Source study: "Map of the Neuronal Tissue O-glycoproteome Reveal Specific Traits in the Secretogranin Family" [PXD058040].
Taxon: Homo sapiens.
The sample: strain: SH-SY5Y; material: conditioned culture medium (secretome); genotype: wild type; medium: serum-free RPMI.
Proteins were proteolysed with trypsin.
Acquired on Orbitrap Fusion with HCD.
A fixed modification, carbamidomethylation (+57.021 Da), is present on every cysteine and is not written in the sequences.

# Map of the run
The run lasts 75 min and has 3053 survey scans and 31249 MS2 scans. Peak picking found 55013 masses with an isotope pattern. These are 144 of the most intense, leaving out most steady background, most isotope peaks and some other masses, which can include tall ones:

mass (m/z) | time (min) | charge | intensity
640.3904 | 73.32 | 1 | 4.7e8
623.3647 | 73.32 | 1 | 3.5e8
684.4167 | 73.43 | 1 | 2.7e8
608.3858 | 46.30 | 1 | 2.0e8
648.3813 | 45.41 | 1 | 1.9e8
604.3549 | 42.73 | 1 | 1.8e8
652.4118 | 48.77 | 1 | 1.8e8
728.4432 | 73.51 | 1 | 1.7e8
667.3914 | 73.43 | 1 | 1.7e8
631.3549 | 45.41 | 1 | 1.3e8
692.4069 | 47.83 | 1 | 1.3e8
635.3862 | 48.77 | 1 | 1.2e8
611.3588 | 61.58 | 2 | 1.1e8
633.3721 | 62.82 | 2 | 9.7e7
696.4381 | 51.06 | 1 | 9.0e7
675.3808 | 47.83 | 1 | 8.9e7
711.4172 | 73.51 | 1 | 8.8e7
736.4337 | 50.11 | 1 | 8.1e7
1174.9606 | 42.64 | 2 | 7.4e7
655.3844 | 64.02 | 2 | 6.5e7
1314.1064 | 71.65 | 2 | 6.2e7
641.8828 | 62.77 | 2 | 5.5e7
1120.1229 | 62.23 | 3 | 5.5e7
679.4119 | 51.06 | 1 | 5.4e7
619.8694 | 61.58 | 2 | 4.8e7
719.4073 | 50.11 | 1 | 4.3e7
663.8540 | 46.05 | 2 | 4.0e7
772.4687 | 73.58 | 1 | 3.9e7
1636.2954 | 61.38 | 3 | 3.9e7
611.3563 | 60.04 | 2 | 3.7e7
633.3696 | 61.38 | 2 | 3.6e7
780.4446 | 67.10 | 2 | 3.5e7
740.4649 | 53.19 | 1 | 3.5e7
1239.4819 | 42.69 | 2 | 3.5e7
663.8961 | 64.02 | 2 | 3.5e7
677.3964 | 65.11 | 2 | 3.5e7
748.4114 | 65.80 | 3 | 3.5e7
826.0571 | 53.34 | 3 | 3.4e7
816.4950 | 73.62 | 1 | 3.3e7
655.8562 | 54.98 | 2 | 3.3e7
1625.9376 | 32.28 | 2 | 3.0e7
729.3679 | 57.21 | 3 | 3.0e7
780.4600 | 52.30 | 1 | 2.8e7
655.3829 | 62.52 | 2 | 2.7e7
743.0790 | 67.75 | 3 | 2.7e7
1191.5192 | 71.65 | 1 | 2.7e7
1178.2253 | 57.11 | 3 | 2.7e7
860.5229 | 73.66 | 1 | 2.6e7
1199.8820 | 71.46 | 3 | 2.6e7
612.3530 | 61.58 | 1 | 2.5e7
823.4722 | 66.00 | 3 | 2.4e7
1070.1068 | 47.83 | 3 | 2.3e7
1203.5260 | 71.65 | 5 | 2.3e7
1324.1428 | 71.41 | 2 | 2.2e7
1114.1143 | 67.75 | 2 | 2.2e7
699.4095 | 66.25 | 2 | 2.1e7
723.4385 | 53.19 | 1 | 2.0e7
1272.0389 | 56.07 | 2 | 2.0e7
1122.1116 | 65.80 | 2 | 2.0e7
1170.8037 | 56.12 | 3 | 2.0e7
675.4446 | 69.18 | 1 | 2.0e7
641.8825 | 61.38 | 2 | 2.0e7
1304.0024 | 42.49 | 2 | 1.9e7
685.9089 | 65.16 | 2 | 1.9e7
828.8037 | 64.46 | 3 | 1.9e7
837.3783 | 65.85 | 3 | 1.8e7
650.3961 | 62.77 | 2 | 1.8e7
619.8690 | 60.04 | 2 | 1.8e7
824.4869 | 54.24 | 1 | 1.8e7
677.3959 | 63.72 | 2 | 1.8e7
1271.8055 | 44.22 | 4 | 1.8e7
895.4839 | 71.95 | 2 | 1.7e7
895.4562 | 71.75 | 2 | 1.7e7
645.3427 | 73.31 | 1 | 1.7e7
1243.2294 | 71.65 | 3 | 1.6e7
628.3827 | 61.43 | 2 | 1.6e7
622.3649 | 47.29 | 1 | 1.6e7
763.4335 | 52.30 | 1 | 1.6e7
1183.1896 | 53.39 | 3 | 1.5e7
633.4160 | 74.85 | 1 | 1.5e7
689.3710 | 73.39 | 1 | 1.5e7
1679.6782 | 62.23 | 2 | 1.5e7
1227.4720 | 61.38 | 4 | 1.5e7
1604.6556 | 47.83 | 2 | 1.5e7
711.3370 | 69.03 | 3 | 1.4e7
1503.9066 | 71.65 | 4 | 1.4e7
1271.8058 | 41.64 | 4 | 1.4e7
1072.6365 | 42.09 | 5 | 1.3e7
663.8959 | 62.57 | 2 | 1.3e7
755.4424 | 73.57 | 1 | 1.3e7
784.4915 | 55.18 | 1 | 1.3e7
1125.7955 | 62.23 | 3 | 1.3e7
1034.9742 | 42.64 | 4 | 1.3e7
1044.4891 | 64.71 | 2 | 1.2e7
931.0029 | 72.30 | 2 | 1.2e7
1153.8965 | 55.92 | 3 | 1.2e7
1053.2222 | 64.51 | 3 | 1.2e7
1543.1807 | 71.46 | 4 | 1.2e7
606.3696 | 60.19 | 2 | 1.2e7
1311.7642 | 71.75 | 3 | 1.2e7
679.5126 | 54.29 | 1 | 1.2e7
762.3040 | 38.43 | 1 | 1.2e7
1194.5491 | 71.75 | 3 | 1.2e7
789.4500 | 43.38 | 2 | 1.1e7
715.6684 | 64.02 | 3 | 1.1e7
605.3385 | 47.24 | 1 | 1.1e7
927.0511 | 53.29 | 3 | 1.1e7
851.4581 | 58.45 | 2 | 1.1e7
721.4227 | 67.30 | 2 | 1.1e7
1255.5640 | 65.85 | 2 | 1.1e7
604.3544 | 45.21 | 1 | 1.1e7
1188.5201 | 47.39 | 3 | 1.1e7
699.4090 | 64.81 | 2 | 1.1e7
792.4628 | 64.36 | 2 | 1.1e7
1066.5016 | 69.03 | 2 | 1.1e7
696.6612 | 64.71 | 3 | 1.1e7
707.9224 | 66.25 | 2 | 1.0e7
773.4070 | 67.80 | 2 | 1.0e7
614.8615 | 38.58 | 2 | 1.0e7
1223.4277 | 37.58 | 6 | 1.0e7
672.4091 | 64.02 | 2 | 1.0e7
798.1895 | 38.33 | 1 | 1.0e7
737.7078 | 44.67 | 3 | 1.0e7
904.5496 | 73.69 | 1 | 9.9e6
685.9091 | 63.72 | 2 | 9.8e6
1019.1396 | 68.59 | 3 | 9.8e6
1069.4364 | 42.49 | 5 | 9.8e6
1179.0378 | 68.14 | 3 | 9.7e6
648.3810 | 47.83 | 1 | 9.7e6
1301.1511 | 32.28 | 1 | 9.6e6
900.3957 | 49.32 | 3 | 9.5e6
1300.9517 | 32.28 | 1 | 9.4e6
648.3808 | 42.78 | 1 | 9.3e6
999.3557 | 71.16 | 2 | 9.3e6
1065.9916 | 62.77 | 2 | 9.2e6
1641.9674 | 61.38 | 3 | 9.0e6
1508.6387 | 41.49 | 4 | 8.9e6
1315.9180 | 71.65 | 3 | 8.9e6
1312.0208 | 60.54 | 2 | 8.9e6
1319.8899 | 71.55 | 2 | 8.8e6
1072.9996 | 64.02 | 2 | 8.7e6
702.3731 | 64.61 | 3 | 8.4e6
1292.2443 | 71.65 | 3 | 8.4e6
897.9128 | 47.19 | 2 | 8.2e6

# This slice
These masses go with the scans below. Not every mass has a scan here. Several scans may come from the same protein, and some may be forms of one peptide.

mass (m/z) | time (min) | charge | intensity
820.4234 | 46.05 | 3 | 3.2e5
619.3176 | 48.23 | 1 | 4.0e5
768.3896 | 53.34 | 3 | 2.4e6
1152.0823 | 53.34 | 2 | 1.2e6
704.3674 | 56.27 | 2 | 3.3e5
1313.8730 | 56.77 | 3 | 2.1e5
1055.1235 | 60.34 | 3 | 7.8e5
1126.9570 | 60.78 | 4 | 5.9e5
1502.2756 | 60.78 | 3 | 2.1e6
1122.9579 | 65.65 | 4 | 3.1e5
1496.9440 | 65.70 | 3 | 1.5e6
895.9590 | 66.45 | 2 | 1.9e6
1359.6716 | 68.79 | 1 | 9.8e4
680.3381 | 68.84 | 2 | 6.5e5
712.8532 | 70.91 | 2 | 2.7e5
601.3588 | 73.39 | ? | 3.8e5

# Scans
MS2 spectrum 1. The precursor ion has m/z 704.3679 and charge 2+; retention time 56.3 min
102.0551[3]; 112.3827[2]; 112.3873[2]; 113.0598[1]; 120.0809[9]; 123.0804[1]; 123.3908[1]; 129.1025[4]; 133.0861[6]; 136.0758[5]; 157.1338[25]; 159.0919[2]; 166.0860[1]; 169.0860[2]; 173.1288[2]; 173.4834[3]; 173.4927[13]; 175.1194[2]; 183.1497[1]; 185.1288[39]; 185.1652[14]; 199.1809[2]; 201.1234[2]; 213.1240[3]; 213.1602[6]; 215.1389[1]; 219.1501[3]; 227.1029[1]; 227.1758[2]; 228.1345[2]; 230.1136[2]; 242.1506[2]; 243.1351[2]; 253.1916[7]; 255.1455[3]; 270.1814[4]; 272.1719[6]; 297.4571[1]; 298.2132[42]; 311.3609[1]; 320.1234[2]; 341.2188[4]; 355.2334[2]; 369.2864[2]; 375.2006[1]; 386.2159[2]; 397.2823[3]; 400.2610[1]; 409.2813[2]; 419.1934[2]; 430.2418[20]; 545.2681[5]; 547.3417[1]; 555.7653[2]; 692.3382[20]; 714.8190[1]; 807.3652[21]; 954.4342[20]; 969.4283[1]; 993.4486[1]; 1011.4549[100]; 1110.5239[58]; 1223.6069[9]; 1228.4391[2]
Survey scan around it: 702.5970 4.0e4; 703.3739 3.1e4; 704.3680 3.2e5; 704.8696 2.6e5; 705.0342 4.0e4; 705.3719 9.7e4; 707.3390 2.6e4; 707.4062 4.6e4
Peak identities: 175.1194 [y1 +R], 272.1719 [y2 +P], 430.2418 [y4 +GT], 545.2681 [y5 +D], 692.3382 [y6 +F], 807.3652 [y7 +D], 954.4342 [y8 +F], 1011.4549 [y9 +G], 1110.5239 [y10 +V], 555.7653 [y10 2+], 1223.6069 [y11 +I], 185.1288 [b2 +AL], 298.2132 [b3 +I], 397.2823 [b4 +V], 255.1455 [y2-NH3], 993.4486 [y9-H2O], 157.1338 [a2], 369.2864 [a4], 185.1652 [int. IV-CO], 199.1809 [int. LI-CO], 213.1602 [int. IV], 227.1758 [int. LI], 270.1814 [int. IVG], 320.1234 [int. GFD], 419.1934 [int. VGFD], 120.0809 [F immonium]
Best hit: ALIVGFDFDGTPR (99%)
From: Proteasome subunit alpha type-7 (PSMA7, O14818)

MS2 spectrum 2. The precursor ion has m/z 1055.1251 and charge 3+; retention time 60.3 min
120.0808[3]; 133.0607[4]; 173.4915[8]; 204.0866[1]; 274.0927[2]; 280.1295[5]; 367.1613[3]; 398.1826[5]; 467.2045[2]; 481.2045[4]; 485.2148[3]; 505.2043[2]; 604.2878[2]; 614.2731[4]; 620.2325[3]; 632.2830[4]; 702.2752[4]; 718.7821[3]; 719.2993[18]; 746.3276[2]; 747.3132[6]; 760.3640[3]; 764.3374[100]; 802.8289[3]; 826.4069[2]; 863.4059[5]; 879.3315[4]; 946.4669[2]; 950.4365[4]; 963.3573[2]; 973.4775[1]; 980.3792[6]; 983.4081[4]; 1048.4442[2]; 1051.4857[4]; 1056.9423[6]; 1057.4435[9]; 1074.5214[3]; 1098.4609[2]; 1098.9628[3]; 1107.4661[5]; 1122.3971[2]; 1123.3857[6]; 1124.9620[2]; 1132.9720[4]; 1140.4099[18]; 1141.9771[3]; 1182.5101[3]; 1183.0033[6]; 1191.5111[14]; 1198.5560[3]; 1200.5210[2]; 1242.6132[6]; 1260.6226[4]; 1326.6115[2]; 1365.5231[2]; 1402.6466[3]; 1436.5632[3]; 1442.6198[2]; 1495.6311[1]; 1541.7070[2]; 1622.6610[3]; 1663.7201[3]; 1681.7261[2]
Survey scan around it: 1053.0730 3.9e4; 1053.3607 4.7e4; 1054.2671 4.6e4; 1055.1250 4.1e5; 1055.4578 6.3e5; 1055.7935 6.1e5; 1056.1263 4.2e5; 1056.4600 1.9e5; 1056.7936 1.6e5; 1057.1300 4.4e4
Peak identities: 133.0607 [y1 +N], 280.1295 [y2 +F], 367.1613 [y3 +S], 481.2045 [y4 +N], 764.3374 [y6 +PW], 863.4059 [y7 +V], 950.4365 [y8 +S], 1051.4857 [y9 +T], 1198.5560 [y10 +F], 1326.6115 [y11 +Q], 1541.7070 [y13 +SQ], 505.2043 [b4], 620.2325 [b5 +D], 719.2993 [b6 +V], 879.3315 [b7 +C], 980.3792 [b8 +T], 1140.4099 [b9 +C], 1365.5231 [b11 +PQ], 1436.5632 [b12 +A], 1622.6610 [b14 +SV], 746.3276 [y6-H2O], 747.3132 [y6-NH3], 702.2752 [b6-NH3], 963.3573 [b8-NH3], 1122.3971 [b9-H2O], 1123.3857 [b9-NH3], 398.1826 [int. PWN], 485.2148 [int. PWNS], 632.2830 [int. PWNSF], 120.0808 [F immonium]
Best hit: FNNEDVCTCPQASVSQQFTSVPWNSFN (99%)
From: Dopamine beta-hydroxylase (DBH, P09172)

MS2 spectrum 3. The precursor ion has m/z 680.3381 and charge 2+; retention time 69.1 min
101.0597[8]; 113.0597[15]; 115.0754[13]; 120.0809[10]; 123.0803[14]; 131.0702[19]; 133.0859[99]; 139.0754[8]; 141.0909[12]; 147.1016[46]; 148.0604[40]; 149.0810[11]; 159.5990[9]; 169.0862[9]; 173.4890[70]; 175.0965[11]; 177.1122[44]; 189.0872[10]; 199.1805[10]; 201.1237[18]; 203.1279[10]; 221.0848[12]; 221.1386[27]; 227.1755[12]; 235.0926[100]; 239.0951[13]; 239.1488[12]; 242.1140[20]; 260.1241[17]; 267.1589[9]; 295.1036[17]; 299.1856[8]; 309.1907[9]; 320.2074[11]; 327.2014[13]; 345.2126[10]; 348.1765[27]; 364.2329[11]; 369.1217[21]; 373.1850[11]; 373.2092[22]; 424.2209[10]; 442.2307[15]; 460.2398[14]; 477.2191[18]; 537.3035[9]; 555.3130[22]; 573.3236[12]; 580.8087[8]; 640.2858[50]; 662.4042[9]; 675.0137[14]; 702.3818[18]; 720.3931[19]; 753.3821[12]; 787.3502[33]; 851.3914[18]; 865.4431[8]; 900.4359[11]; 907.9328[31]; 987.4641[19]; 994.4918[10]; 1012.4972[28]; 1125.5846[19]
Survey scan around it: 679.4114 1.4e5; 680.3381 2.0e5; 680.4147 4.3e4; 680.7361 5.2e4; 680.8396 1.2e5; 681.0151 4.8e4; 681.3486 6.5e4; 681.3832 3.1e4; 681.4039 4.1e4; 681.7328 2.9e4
Peak identities: 148.0604 [y1 +E], 235.0926 [y2 +S], 348.1765 [y3 +L], 477.2191 [y4 +E], 640.2858 [y5 +Y], 787.3502 [y6 +F], 900.4359 [y7 +L], 987.4641 [y8 +S], 189.0872 [b2 +ST], 260.1241 [b3 +A], 373.2092 [b4 +I], 460.2398 [b5 +S], 573.3236 [b6 +L], 720.3931 [b7 +F], 1012.4972 [b9 +YE], 1125.5846 [b10 +L], 242.1140 [b3-H2O], 442.2307 [b5-H2O], 555.3130 [b6-H2O], 702.3818 [b7-H2O], 865.4431 [b8-H2O], 994.4918 [b9-H2O], 345.2126 [a4], 201.1237 [int. IS], 424.2209 [int. LFY], 120.0809 [F immonium]
Best hit: STAISLFYELSE (99%)
From: Elongation factor 2 (EEF2, P13639)

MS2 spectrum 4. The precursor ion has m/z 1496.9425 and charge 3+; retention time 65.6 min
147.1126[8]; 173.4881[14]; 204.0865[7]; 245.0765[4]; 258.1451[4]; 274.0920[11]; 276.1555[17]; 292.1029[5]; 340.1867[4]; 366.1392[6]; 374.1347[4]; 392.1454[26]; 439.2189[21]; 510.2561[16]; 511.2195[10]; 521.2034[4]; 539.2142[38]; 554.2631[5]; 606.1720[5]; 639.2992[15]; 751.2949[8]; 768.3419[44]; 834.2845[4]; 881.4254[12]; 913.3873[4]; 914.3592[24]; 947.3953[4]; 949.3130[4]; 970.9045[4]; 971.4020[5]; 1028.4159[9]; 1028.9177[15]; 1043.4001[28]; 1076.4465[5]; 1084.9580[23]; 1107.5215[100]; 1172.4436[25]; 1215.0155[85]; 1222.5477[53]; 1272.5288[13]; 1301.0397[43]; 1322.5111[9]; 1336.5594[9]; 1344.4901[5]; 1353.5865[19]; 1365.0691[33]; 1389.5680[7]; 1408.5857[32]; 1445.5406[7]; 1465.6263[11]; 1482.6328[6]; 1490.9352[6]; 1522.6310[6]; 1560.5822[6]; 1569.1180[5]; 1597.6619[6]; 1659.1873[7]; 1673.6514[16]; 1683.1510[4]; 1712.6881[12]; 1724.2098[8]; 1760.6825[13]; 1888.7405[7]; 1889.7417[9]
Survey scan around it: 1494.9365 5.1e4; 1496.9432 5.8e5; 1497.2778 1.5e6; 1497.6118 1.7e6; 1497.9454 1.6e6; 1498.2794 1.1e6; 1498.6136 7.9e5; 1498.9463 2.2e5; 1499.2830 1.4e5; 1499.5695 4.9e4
Peak identities: 147.1126 [y1 +K], 276.1555 [y2 +E], 439.2189 [y3 +Y], 510.2561 [y4 +A], 639.2992 [y5 +E], 768.3419 [y6 +E], 881.4254 [y7 +I], 1107.5215 [y9 +PE], 554.2631 [y9 2+], 1222.5477 [y10 +D], 1353.5865 [y11 +M], 1482.6328 [y12 +E], 1597.6619 [y13 +D], 1712.6881 [y14 +D], 913.3873 [y15 2+ +I], 970.9045 [y16 2+ +D], 1028.4159 [y17 2+ +D], 1084.9580 [y18 2+ +L], 1215.0155 [y20 2+ +PY], 1272.5288 [y21 2+ +D], 1301.0397 [y22 2+ +G], 1336.5594 [y23 2+ +A], 1365.0691 [y24 2+ +G], 1408.5857 [y25 2+ +S], 1522.6310 [y27 2+ +DL], 1659.1873 [y30 2+ +N[Deamidated]GT], 245.0765 [b2 +ED], 392.1454 [b3 +F], 539.2142 [b4 +F], 751.2949 [b6 +PD], 914.3592 [b7 +Y], 1043.4001 [b8 +E], 1172.4436 [b9 +E], 1344.4901 [b11 +N[Deamidated]G], 1445.5406 [b12 +T], 1673.6514 [b14 +DL], 1760.6825 [b15 +S], 1888.7405 [b17 +GA], 258.1451 [y2-H2O], 1076.4465 [y18-NH3 2+], 374.1347 [b3-H2O], 521.2034 [b4-H2O], 511.2195 [a4], 1490.9352 [parent-H2O 3+], 340.1867 [int. PEI], 971.4020 [y16 2+ iso1], 1028.9177 [y17 2+ iso1], 1889.7417 [b17 iso1]
Best hit: EDFFPDYEEN[Deamidated]GTDLSGAGDPYLDDIDDEMDPEIEEAYEK (95%)
From: Polyadenylate-binding protein-interacting protein 1 (PAIP1, Q9H074)

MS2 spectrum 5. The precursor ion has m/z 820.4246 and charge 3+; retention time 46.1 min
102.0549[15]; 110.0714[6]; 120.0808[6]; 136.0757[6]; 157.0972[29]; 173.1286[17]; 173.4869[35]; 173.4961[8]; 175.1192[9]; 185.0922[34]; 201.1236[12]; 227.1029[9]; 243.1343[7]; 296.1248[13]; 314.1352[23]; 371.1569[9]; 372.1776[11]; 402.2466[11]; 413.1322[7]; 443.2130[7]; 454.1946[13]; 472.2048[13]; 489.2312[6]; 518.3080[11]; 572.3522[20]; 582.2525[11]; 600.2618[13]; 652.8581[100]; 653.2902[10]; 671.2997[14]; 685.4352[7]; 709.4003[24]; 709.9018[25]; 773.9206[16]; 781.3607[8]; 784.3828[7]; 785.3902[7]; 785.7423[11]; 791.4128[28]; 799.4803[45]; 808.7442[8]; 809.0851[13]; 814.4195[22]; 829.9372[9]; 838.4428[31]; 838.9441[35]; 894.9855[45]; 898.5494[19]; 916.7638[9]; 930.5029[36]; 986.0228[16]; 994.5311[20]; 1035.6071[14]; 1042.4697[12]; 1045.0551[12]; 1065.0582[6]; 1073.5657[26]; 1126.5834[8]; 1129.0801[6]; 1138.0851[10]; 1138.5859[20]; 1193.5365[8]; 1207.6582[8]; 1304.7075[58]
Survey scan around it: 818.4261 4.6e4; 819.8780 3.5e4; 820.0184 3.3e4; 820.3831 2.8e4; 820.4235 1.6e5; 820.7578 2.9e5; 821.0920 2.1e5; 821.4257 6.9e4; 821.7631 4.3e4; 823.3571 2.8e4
Peak identities: 175.1192 [y1 +R], 402.2466 [y3 +QV], 572.3522 [y5 +AV], 685.4352 [y6 +I], 799.4803 [y7 +N], 898.5494 [y8 +V], 1035.6071 [y9 +H], 518.3080 [y9 2+], 1207.6582 [y11 +GD], 1304.7075 [y12 +P], 652.8581 [y12 2+], 709.4003 [y13 2+ +L], 773.9206 [y14 2+ +E], 838.4428 [y15 2+ +E], 894.9855 [y16 2+ +L], 930.5029 [y17 2+ +A], 994.5311 [y18 2+ +Q], 1045.0551 [y19 2+ +T], 1073.5657 [y20 2+ +G], 1138.0851 [y21 2+ +E], 791.4128 [y22 3+ +P], 185.0922 [b2 +SP], 314.1352 [b3 +E], 371.1569 [b4 +G], 472.2048 [b5 +T], 600.2618 [b6 +Q], 671.2997 [b7 +A], 784.3828 [b8 +L], 1042.4697 [b10 +EE], 781.3607 [b15 2+], 829.9372 [y15-NH3 2+], 986.0228 [y18-NH3 2+], 1065.0582 [y20-NH3 2+], 1129.0801 [y21-H2O 2+], 296.1248 [b3-H2O], 454.1946 [b5-H2O], 582.2525 [b6-H2O], 653.2902 [b7-H2O], 157.0972 [a2], 814.4195 [parent-H2O 3+], 227.1029 [int. PE], 243.1343 [int. LE], 372.1776 [int. LEE], 443.2130 [int. ALEE], 102.0549 [E immonium], 110.0714 [H immonium], 709.9018 [y13 2+ iso1], 838.9441 [y15 2+ iso1], 1138.5859 [y21 2+ iso1]
Best hit: SPEGTQALEELPGDHVNIAVQVR (99%)
From: Insulin-like growth factor-binding protein-like 1 (IGFBPL1, Q8WX77)

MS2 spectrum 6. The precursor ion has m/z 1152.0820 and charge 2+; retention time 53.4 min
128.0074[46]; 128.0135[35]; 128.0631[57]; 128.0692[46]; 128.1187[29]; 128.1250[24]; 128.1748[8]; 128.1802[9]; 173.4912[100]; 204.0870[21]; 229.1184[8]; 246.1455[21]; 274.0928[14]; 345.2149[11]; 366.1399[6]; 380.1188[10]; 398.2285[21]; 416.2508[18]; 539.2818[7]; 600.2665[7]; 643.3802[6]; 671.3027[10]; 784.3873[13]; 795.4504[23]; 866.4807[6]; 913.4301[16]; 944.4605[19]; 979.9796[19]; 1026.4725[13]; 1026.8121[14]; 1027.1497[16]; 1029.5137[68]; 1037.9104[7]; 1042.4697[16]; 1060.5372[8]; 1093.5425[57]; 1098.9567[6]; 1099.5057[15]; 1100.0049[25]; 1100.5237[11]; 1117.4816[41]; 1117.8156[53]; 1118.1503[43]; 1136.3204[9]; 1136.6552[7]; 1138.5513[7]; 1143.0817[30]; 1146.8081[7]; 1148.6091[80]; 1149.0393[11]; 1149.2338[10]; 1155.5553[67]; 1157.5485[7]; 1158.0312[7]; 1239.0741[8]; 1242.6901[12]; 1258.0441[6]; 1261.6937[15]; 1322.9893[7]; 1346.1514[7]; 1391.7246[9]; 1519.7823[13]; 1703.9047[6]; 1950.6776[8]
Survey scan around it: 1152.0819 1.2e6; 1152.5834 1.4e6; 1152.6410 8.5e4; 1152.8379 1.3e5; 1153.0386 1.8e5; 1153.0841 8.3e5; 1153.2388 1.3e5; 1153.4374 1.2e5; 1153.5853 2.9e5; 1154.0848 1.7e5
Against scan 5, the neutral mass is about 156.10 Da lighter. Shared peaks include scan 5's b6, b7, b8 and b10. Shifted by that mass: scan 5's y3 to 246.1455 (y2 here), y5 to 416.2508 (y4 here), y7 to 643.3802 (y6 here), y12 to 1148.6091 (y11 here).
Peak identities: 246.1455 [y2 +QV], 345.2149 [y3 +V], 416.2508 [y4 +A], 643.3802 [y6 +NI], 1148.6091 [y11], 1261.6937 [y12 +L], 1519.7823 [y14 +EE], 1703.9047 [y16 +AL], 600.2665 [b6], 671.3027 [b7 +A], 784.3873 [b8 +L], 913.4301 [b9 +E], 1042.4697 [b10 +E], 1155.5553 [b11 +L], 944.4605 [b18 2+], 979.9796 [b19 2+ +A], 1029.5137 [b20 2+ +V], 1093.5425 [b21 2+ +Q], 229.1184 [y2-NH3], 1143.0817 [parent-H2O 2+]
Best hit: SPEGTQALEELPGDHVNIAVQV (99%)
From: Insulin-like growth factor-binding protein-like 1 (IGFBPL1, Q8WX77)

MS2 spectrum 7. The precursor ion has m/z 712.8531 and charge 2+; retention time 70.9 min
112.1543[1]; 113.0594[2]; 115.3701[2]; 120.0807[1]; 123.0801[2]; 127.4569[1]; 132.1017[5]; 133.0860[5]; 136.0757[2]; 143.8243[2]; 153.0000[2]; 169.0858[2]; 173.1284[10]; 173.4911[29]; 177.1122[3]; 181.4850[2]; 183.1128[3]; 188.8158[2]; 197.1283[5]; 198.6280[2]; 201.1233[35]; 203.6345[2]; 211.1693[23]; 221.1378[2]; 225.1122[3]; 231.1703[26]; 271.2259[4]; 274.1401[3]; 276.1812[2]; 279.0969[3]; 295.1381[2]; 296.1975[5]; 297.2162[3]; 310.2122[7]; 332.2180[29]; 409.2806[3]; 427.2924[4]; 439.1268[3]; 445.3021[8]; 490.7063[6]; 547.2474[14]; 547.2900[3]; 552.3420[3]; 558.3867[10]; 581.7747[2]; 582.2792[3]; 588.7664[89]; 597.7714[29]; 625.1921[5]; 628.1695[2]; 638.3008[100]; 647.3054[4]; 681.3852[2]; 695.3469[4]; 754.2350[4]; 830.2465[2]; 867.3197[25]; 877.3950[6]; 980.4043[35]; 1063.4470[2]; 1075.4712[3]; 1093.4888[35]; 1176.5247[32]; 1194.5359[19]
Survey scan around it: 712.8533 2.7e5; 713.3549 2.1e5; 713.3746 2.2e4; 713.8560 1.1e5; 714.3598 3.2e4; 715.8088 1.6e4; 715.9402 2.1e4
Peak identities: 132.1017 [y1 +L], 231.1703 [y2 +V], 332.2180 [y3 +T], 445.3021 [y4 +I], 558.3867 [y5 +L], 279.0969 [b2 +YD], 439.1268 [b3 +C], 625.1921 [b5 +GE], 754.2350 [b6 +E], 867.3197 [b7 +I], 980.4043 [b8 +L], 1093.4888 [b9 +I], 1194.5359 [b10 +T], 427.2924 [y4-H2O], 1075.4712 [b9-H2O], 1176.5247 [b10-H2O], 136.0757 [Y immonium]
Best hit: YDCGEEILITVL (99%)
From: Eukaryotic translation initiation factor 5A-1 (EIF5A, P63241) (or a close relative)

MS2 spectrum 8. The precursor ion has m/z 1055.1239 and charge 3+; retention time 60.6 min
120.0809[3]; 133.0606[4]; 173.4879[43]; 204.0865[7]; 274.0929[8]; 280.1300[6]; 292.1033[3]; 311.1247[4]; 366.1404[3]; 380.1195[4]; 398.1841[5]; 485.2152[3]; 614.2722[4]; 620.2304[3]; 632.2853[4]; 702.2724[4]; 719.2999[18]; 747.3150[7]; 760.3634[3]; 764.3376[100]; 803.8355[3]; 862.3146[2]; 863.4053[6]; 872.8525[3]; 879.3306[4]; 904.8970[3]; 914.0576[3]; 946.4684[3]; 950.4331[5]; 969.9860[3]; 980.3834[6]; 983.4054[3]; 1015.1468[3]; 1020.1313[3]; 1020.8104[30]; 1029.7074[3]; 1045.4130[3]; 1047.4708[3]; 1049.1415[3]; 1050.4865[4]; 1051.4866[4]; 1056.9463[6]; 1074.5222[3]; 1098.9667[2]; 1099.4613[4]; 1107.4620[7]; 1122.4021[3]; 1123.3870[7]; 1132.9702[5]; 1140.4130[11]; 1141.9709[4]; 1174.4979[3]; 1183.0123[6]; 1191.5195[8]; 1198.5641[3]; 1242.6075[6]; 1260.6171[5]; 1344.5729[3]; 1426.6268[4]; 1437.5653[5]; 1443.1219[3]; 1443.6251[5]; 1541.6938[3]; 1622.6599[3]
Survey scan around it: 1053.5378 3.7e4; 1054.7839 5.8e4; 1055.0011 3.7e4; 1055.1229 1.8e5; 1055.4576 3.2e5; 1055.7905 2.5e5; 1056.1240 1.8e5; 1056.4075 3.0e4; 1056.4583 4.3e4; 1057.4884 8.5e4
The same precursor as scan 2 and at about the same time. Recurring here: that scan's y1, y2, y6, y7, y8, y9, y10 and y13.
Peak identities: 133.0606 [y1 +N], 280.1300 [y2 +F], 764.3376 [y6], 863.4053 [y7 +V], 950.4331 [y8 +S], 1051.4866 [y9 +T], 1198.5641 [y10 +F], 1541.6938 [y13 +SQQ], 620.2304 [b5], 719.2999 [b6 +V], 879.3306 [b7 +C], 980.3834 [b8 +T], 1140.4130 [b9 +C], 1622.6599 [b14], 747.3150 [y6-NH3], 702.2724 [b6-NH3], 862.3146 [b7-NH3], 1122.4021 [b9-H2O], 1123.3870 [b9-NH3], 398.1841 [int. PWN], 485.2152 [int. PWNS], 632.2853 [int. PWNSF], 120.0809 [F immonium]
Best hit: FNNEDVCTCPQASVSQQFTSVPWNSFN (99%)
From: Dopamine beta-hydroxylase (DBH, P09172)

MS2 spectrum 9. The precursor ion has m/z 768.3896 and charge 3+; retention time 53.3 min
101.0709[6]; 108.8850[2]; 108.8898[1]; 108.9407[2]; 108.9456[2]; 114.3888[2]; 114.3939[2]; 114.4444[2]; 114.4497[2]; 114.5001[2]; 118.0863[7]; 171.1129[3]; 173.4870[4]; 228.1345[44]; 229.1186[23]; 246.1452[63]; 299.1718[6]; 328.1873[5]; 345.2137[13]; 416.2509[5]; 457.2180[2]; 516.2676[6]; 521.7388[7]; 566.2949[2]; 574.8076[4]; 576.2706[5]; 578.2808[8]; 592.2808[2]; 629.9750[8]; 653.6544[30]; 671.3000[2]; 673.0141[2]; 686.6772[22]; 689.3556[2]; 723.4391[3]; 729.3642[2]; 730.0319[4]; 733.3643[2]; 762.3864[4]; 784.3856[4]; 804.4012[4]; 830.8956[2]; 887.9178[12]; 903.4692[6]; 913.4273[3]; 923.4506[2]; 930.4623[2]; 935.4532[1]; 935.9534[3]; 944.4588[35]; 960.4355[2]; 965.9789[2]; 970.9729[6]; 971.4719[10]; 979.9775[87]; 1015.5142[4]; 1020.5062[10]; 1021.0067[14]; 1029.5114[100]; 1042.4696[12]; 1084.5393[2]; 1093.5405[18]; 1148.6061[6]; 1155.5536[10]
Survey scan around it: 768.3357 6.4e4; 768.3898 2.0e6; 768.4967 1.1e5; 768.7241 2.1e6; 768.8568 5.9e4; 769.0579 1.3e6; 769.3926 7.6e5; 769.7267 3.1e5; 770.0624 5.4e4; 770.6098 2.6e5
The same neutral mass as scan 6, at another charge and at about the same time. Recurring here: scan 6's b18 2+, b19 2+, b20 2+, b21 2+, y2, y3, y4 and y11.
Peak identities: 118.0863 [y1 +V], 246.1452 [y2 +Q], 345.2137 [y3 +V], 416.2509 [y4 +A], 1148.6061 [y11], 574.8076 [y11 2+], 671.3000 [b7], 784.3856 [b8 +L], 913.4273 [b9 +E], 1042.4696 [b10 +E], 1155.5536 [b11 +L], 830.8956 [b16 2+], 887.9178 [b17 2+ +N], 944.4588 [b18 2+ +I], 979.9775 [b19 2+ +A], 1029.5114 [b20 2+ +V], 1093.5405 [b21 2+ +Q], 228.1345 [y2-H2O], 229.1186 [y2-NH3], 328.1873 [y3-NH3], 566.2949 [y11-NH3 2+], 935.4532 [b18-H2O 2+], 935.9534 [b18-NH3 2+], 970.9729 [b19-H2O 2+], 971.4719 [b19-NH3 2+], 1020.5062 [b20-H2O 2+], 1021.0067 [b20-NH3 2+], 1084.5393 [b21-H2O 2+], 762.3864 [parent-H2O 3+], 171.1129 [int. AV], 299.1718 [int. NIA], 101.0709 [Q immonium]
Best hit: SPEGTQALEELPGDHVNIAVQV (98%)
From: Insulin-like growth factor-binding protein-like 1 (IGFBPL1, Q8WX77)

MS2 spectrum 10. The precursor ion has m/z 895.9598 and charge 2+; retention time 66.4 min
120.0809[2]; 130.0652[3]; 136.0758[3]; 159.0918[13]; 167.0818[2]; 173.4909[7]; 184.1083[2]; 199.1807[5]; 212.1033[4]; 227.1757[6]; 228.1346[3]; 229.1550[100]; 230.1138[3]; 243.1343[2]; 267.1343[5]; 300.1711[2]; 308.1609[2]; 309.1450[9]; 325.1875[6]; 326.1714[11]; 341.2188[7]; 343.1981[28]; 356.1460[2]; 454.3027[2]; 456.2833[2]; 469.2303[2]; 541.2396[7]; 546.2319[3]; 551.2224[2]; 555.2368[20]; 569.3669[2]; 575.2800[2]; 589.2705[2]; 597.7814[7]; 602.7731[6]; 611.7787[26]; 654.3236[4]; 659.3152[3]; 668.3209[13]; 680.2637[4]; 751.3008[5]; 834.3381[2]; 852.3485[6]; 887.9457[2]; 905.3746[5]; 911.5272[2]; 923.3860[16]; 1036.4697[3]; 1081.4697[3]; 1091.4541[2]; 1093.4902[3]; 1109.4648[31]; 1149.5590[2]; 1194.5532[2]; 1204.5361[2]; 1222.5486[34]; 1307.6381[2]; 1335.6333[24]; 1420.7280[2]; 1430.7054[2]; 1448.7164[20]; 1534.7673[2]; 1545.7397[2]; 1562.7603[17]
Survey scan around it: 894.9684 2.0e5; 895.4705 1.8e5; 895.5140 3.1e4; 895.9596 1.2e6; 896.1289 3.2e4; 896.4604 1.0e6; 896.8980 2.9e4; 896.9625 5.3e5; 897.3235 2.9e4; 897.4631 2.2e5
Peak identities: 229.1550 [y2 +PL], 343.1981 [y3 +N], 456.2833 [y4 +I], 569.3669 [y5 +L], 212.1033 [b3 +GGP], 551.2224 [b6 +SDH], 680.2637 [b7 +E], 751.3008 [b8 +A], 852.3485 [b9 +T], 923.3860 [b10 +A], 1109.4648 [b11 +W], 555.2368 [b11 2+], 1222.5486 [b12 +I], 611.7787 [b12 2+], 1335.6333 [b13 +L], 668.3209 [b13 2+], 1448.7164 [b14 +I], 1562.7603 [b15 +N], 325.1875 [y3-H2O], 326.1714 [y3-NH3], 834.3381 [b9-H2O], 905.3746 [b10-H2O], 1091.4541 [b11-H2O], 546.2319 [b11-H2O 2+], 1204.5361 [b12-H2O], 602.7731 [b12-H2O 2+], 659.3152 [b13-H2O 2+], 1430.7054 [b14-H2O], 1545.7397 [b15-NH3], 184.1083 [a3], 1081.4697 [a11], 1194.5532 [a12], 1307.6381 [a13], 1420.7280 [a14], 1534.7673 [a15], 199.1807 [int. IL-CO], 227.1757 [int. IL], 228.1346 [int. IN], 300.1711 [int. WI], 341.2188 [int. LIN], 454.3027 [int. ILIN], 159.0918 [W immonium]
Best hit: GGPSDHEATAWILINPL (99%)
From: Insulin-like growth factor-binding protein-like 1 (IGFBPL1, Q8WX77)

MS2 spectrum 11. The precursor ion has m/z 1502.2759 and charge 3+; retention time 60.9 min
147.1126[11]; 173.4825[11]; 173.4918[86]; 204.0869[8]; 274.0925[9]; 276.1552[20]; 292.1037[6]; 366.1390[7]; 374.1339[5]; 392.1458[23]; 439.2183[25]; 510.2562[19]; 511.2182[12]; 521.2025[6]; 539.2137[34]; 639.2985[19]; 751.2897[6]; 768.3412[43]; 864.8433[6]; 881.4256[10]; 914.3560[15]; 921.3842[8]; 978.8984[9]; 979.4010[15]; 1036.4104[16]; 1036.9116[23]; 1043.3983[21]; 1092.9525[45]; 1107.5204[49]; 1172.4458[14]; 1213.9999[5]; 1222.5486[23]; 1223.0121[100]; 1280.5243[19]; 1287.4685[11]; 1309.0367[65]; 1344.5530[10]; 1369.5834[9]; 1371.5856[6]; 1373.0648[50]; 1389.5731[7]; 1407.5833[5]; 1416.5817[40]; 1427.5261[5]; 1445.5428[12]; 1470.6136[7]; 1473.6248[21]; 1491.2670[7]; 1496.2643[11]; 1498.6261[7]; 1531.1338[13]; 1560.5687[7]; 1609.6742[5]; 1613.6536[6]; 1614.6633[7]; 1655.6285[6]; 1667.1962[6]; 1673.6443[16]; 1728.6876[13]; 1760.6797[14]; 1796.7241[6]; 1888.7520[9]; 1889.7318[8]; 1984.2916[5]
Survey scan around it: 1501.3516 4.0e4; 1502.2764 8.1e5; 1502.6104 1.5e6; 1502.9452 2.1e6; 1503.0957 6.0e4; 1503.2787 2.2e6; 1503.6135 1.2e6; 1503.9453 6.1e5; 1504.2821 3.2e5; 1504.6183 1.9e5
Compared with scan 4, this peptide measures about 16.00 Da heavier. Recurring here: scan 4's y2, y3, y4, y5, y6, y7, y9 and y10. Shifted by that mass, divided by the ion's charge: scan 4's y11 to 1369.5834, y12 to 1498.6261, y13 to 1613.6536, y14 to 1728.6876, y15 2+ to 921.3842.
Peak identities: 147.1126 [y1 +K], 276.1552 [y2 +E], 439.2183 [y3 +Y], 510.2562 [y4 +A], 639.2985 [y5 +E], 768.3412 [y6 +E], 881.4256 [y7 +I], 1107.5204 [y9 +PE], 1222.5486 [y10 +D], 1369.5834 [y11 +M[Oxidation]], 1498.6261 [y12 +E], 1613.6536 [y13 +D], 1728.6876 [y14 +D], 864.8433 [y14 2+], 921.3842 [y15 2+ +I], 978.8984 [y16 2+ +D], 1036.4104 [y17 2+ +D], 1092.9525 [y18 2+ +L], 1223.0121 [y20 2+ +PY], 1280.5243 [y21 2+ +D], 1309.0367 [y22 2+ +G], 1344.5530 [y23 2+ +A], 1373.0648 [y24 2+ +G], 1416.5817 [y25 2+ +S], 1609.6742 [y29 2+], 1667.1962 [y30 2+ +N[Deamidated]], 392.1458 [b3 +EDF], 539.2137 [b4 +F], 751.2897 [b6 +PD], 914.3560 [b7 +Y], 1043.3983 [b8 +E], 1172.4458 [b9 +E], 1287.4685 [b10 +N[Deamidated]], 1445.5428 [b12 +GT], 1560.5687 [b13 +D], 1673.6443 [b14 +L], 1760.6797 [b15 +S], 1888.7520 [b17 +GA], 1213.9999 [y20-H2O 2+], 1407.5833 [y25-H2O 2+], 374.1339 [b3-H2O], 521.2025 [b4-H2O], 1427.5261 [b12-H2O], 1655.6285 [b14-H2O], 511.2182 [a4], 1496.2643 [parent-H2O 3+], 979.4010 [y16 2+ iso1], 1036.9116 [y17 2+ iso1], 1614.6633 [y13 iso1]
Best hit: EDFFPDYEEN[Deamidated]GTDLSGAGDPYLDDIDDEM[Oxidation]DPEIEEAYEK (99%)
From: Polyadenylate-binding protein-interacting protein 1 (PAIP1, Q9H074)

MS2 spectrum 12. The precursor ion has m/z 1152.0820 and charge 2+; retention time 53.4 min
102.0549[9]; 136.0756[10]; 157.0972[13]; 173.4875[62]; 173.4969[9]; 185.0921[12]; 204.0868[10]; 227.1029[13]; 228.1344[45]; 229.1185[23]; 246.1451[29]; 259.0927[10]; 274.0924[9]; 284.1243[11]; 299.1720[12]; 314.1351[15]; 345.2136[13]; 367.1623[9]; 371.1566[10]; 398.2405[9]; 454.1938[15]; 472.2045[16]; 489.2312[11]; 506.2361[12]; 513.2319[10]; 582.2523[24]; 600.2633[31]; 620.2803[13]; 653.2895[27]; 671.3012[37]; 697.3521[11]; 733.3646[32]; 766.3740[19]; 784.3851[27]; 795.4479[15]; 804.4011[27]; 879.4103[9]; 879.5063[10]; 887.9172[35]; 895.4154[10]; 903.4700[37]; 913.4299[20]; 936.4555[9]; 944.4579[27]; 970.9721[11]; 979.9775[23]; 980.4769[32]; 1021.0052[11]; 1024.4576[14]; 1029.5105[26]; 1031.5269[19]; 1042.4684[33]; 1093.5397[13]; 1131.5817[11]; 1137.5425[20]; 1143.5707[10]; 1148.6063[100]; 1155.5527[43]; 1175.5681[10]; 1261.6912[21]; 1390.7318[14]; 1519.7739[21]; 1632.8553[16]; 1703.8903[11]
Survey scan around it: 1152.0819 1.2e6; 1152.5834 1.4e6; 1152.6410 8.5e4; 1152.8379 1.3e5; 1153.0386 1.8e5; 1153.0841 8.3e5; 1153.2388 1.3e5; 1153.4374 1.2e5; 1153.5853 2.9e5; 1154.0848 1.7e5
Same precursor as scan 6 and at about the same time. Shared peaks include that scan's b20 2+, b21 2+, y2, y3, y11, y12, y14 and y16.
Peak identities: 246.1451 [y2 +QV], 345.2136 [y3 +V], 879.5063 [y8], 1148.6063 [y11 +PGD], 1261.6912 [y12 +L], 1390.7318 [y13 +E], 1519.7739 [y14 +E], 1632.8553 [y15 +L], 1703.8903 [y16 +A], 185.0921 [b2 +SP], 314.1351 [b3 +E], 371.1566 [b4 +G], 472.2045 [b5 +T], 600.2633 [b6 +Q], 671.3012 [b7 +A], 784.3851 [b8 +L], 913.4299 [b9 +E], 1042.4684 [b10 +E], 1155.5527 [b11 +L], 887.9172 [b17 2+], 944.4579 [b18 2+ +I], 979.9775 [b19 2+ +A], 1029.5105 [b20 2+ +V], 1093.5397 [b21 2+ +Q], 228.1344 [y2-H2O], 229.1185 [y2-NH3], 398.2405 [y4-H2O], 1131.5817 [y11-NH3], 454.1938 [b5-H2O], 582.2523 [b6-H2O], 653.2895 [b7-H2O], 766.3740 [b8-H2O], 895.4154 [b9-H2O], 1024.4576 [b10-H2O], 1137.5425 [b11-H2O], 879.4103 [b17-NH3 2+], 970.9721 [b19-H2O 2+], 1021.0052 [b20-NH3 2+], 157.0972 [a2], 1143.5707 [parent-NH3 2+], 227.1029 [int. PE], 259.0927 [int. EE], 284.1243 [int. PEG], 299.1720 [int. NIA], 506.2361 [int. PGDHV], 513.2319 [int. PEGTQ], 620.2803 [int. PGDHVN], 102.0549 [E immonium], 980.4769 [b19 2+ iso1]
Best hit: SPEGTQALEELPGDHVNIAVQV (99%)
From: Insulin-like growth factor-binding protein-like 1 (IGFBPL1, Q8WX77)

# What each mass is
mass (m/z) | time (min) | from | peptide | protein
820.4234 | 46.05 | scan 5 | SPEGTQALEELPGDHVNIAVQVR | IGFBPL1
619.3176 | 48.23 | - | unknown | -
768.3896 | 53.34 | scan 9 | SPEGTQALEELPGDHVNIAVQV | IGFBPL1
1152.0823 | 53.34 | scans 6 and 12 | SPEGTQALEELPGDHVNIAVQV | IGFBPL1
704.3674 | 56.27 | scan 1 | ALIVGFDFDGTPR | PSMA7
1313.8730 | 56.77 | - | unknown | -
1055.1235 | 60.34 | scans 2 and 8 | FNNEDVCTCPQASVSQQFTSVPWNSFN | DBH
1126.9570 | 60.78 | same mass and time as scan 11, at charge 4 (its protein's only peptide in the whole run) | EDFFPDYEEN[Deamidated]GTDLSGAGDPYLDDIDDEM[Oxidation]DPEIEEAYEK | PAIP1 (rests on one peptide)
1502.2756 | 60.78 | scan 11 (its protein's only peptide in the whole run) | EDFFPDYEEN[Deamidated]GTDLSGAGDPYLDDIDDEM[Oxidation]DPEIEEAYEK | PAIP1 (rests on one peptide)
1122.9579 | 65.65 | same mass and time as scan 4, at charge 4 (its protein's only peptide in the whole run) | EDFFPDYEEN[Deamidated]GTDLSGAGDPYLDDIDDEMDPEIEEAYEK | PAIP1 (rests on one peptide)
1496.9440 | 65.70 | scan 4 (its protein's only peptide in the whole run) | EDFFPDYEEN[Deamidated]GTDLSGAGDPYLDDIDDEMDPEIEEAYEK | PAIP1 (rests on one peptide)
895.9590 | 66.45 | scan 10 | GGPSDHEATAWILINPL | IGFBPL1
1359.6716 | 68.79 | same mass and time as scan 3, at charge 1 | STAISLFYELSE | EEF2
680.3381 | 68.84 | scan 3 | STAISLFYELSE | EEF2
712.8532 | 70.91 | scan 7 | YDCGEEILITVL | EIF5A (or a close relative)
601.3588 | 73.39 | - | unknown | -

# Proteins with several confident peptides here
- Scans 5, 6, 9, 10 and 12: 3 peptides of Insulin-like growth factor-binding protein-like 1 (IGFBPL1, Q8WX77). These scans cover residues 194-233 of its 278 residues.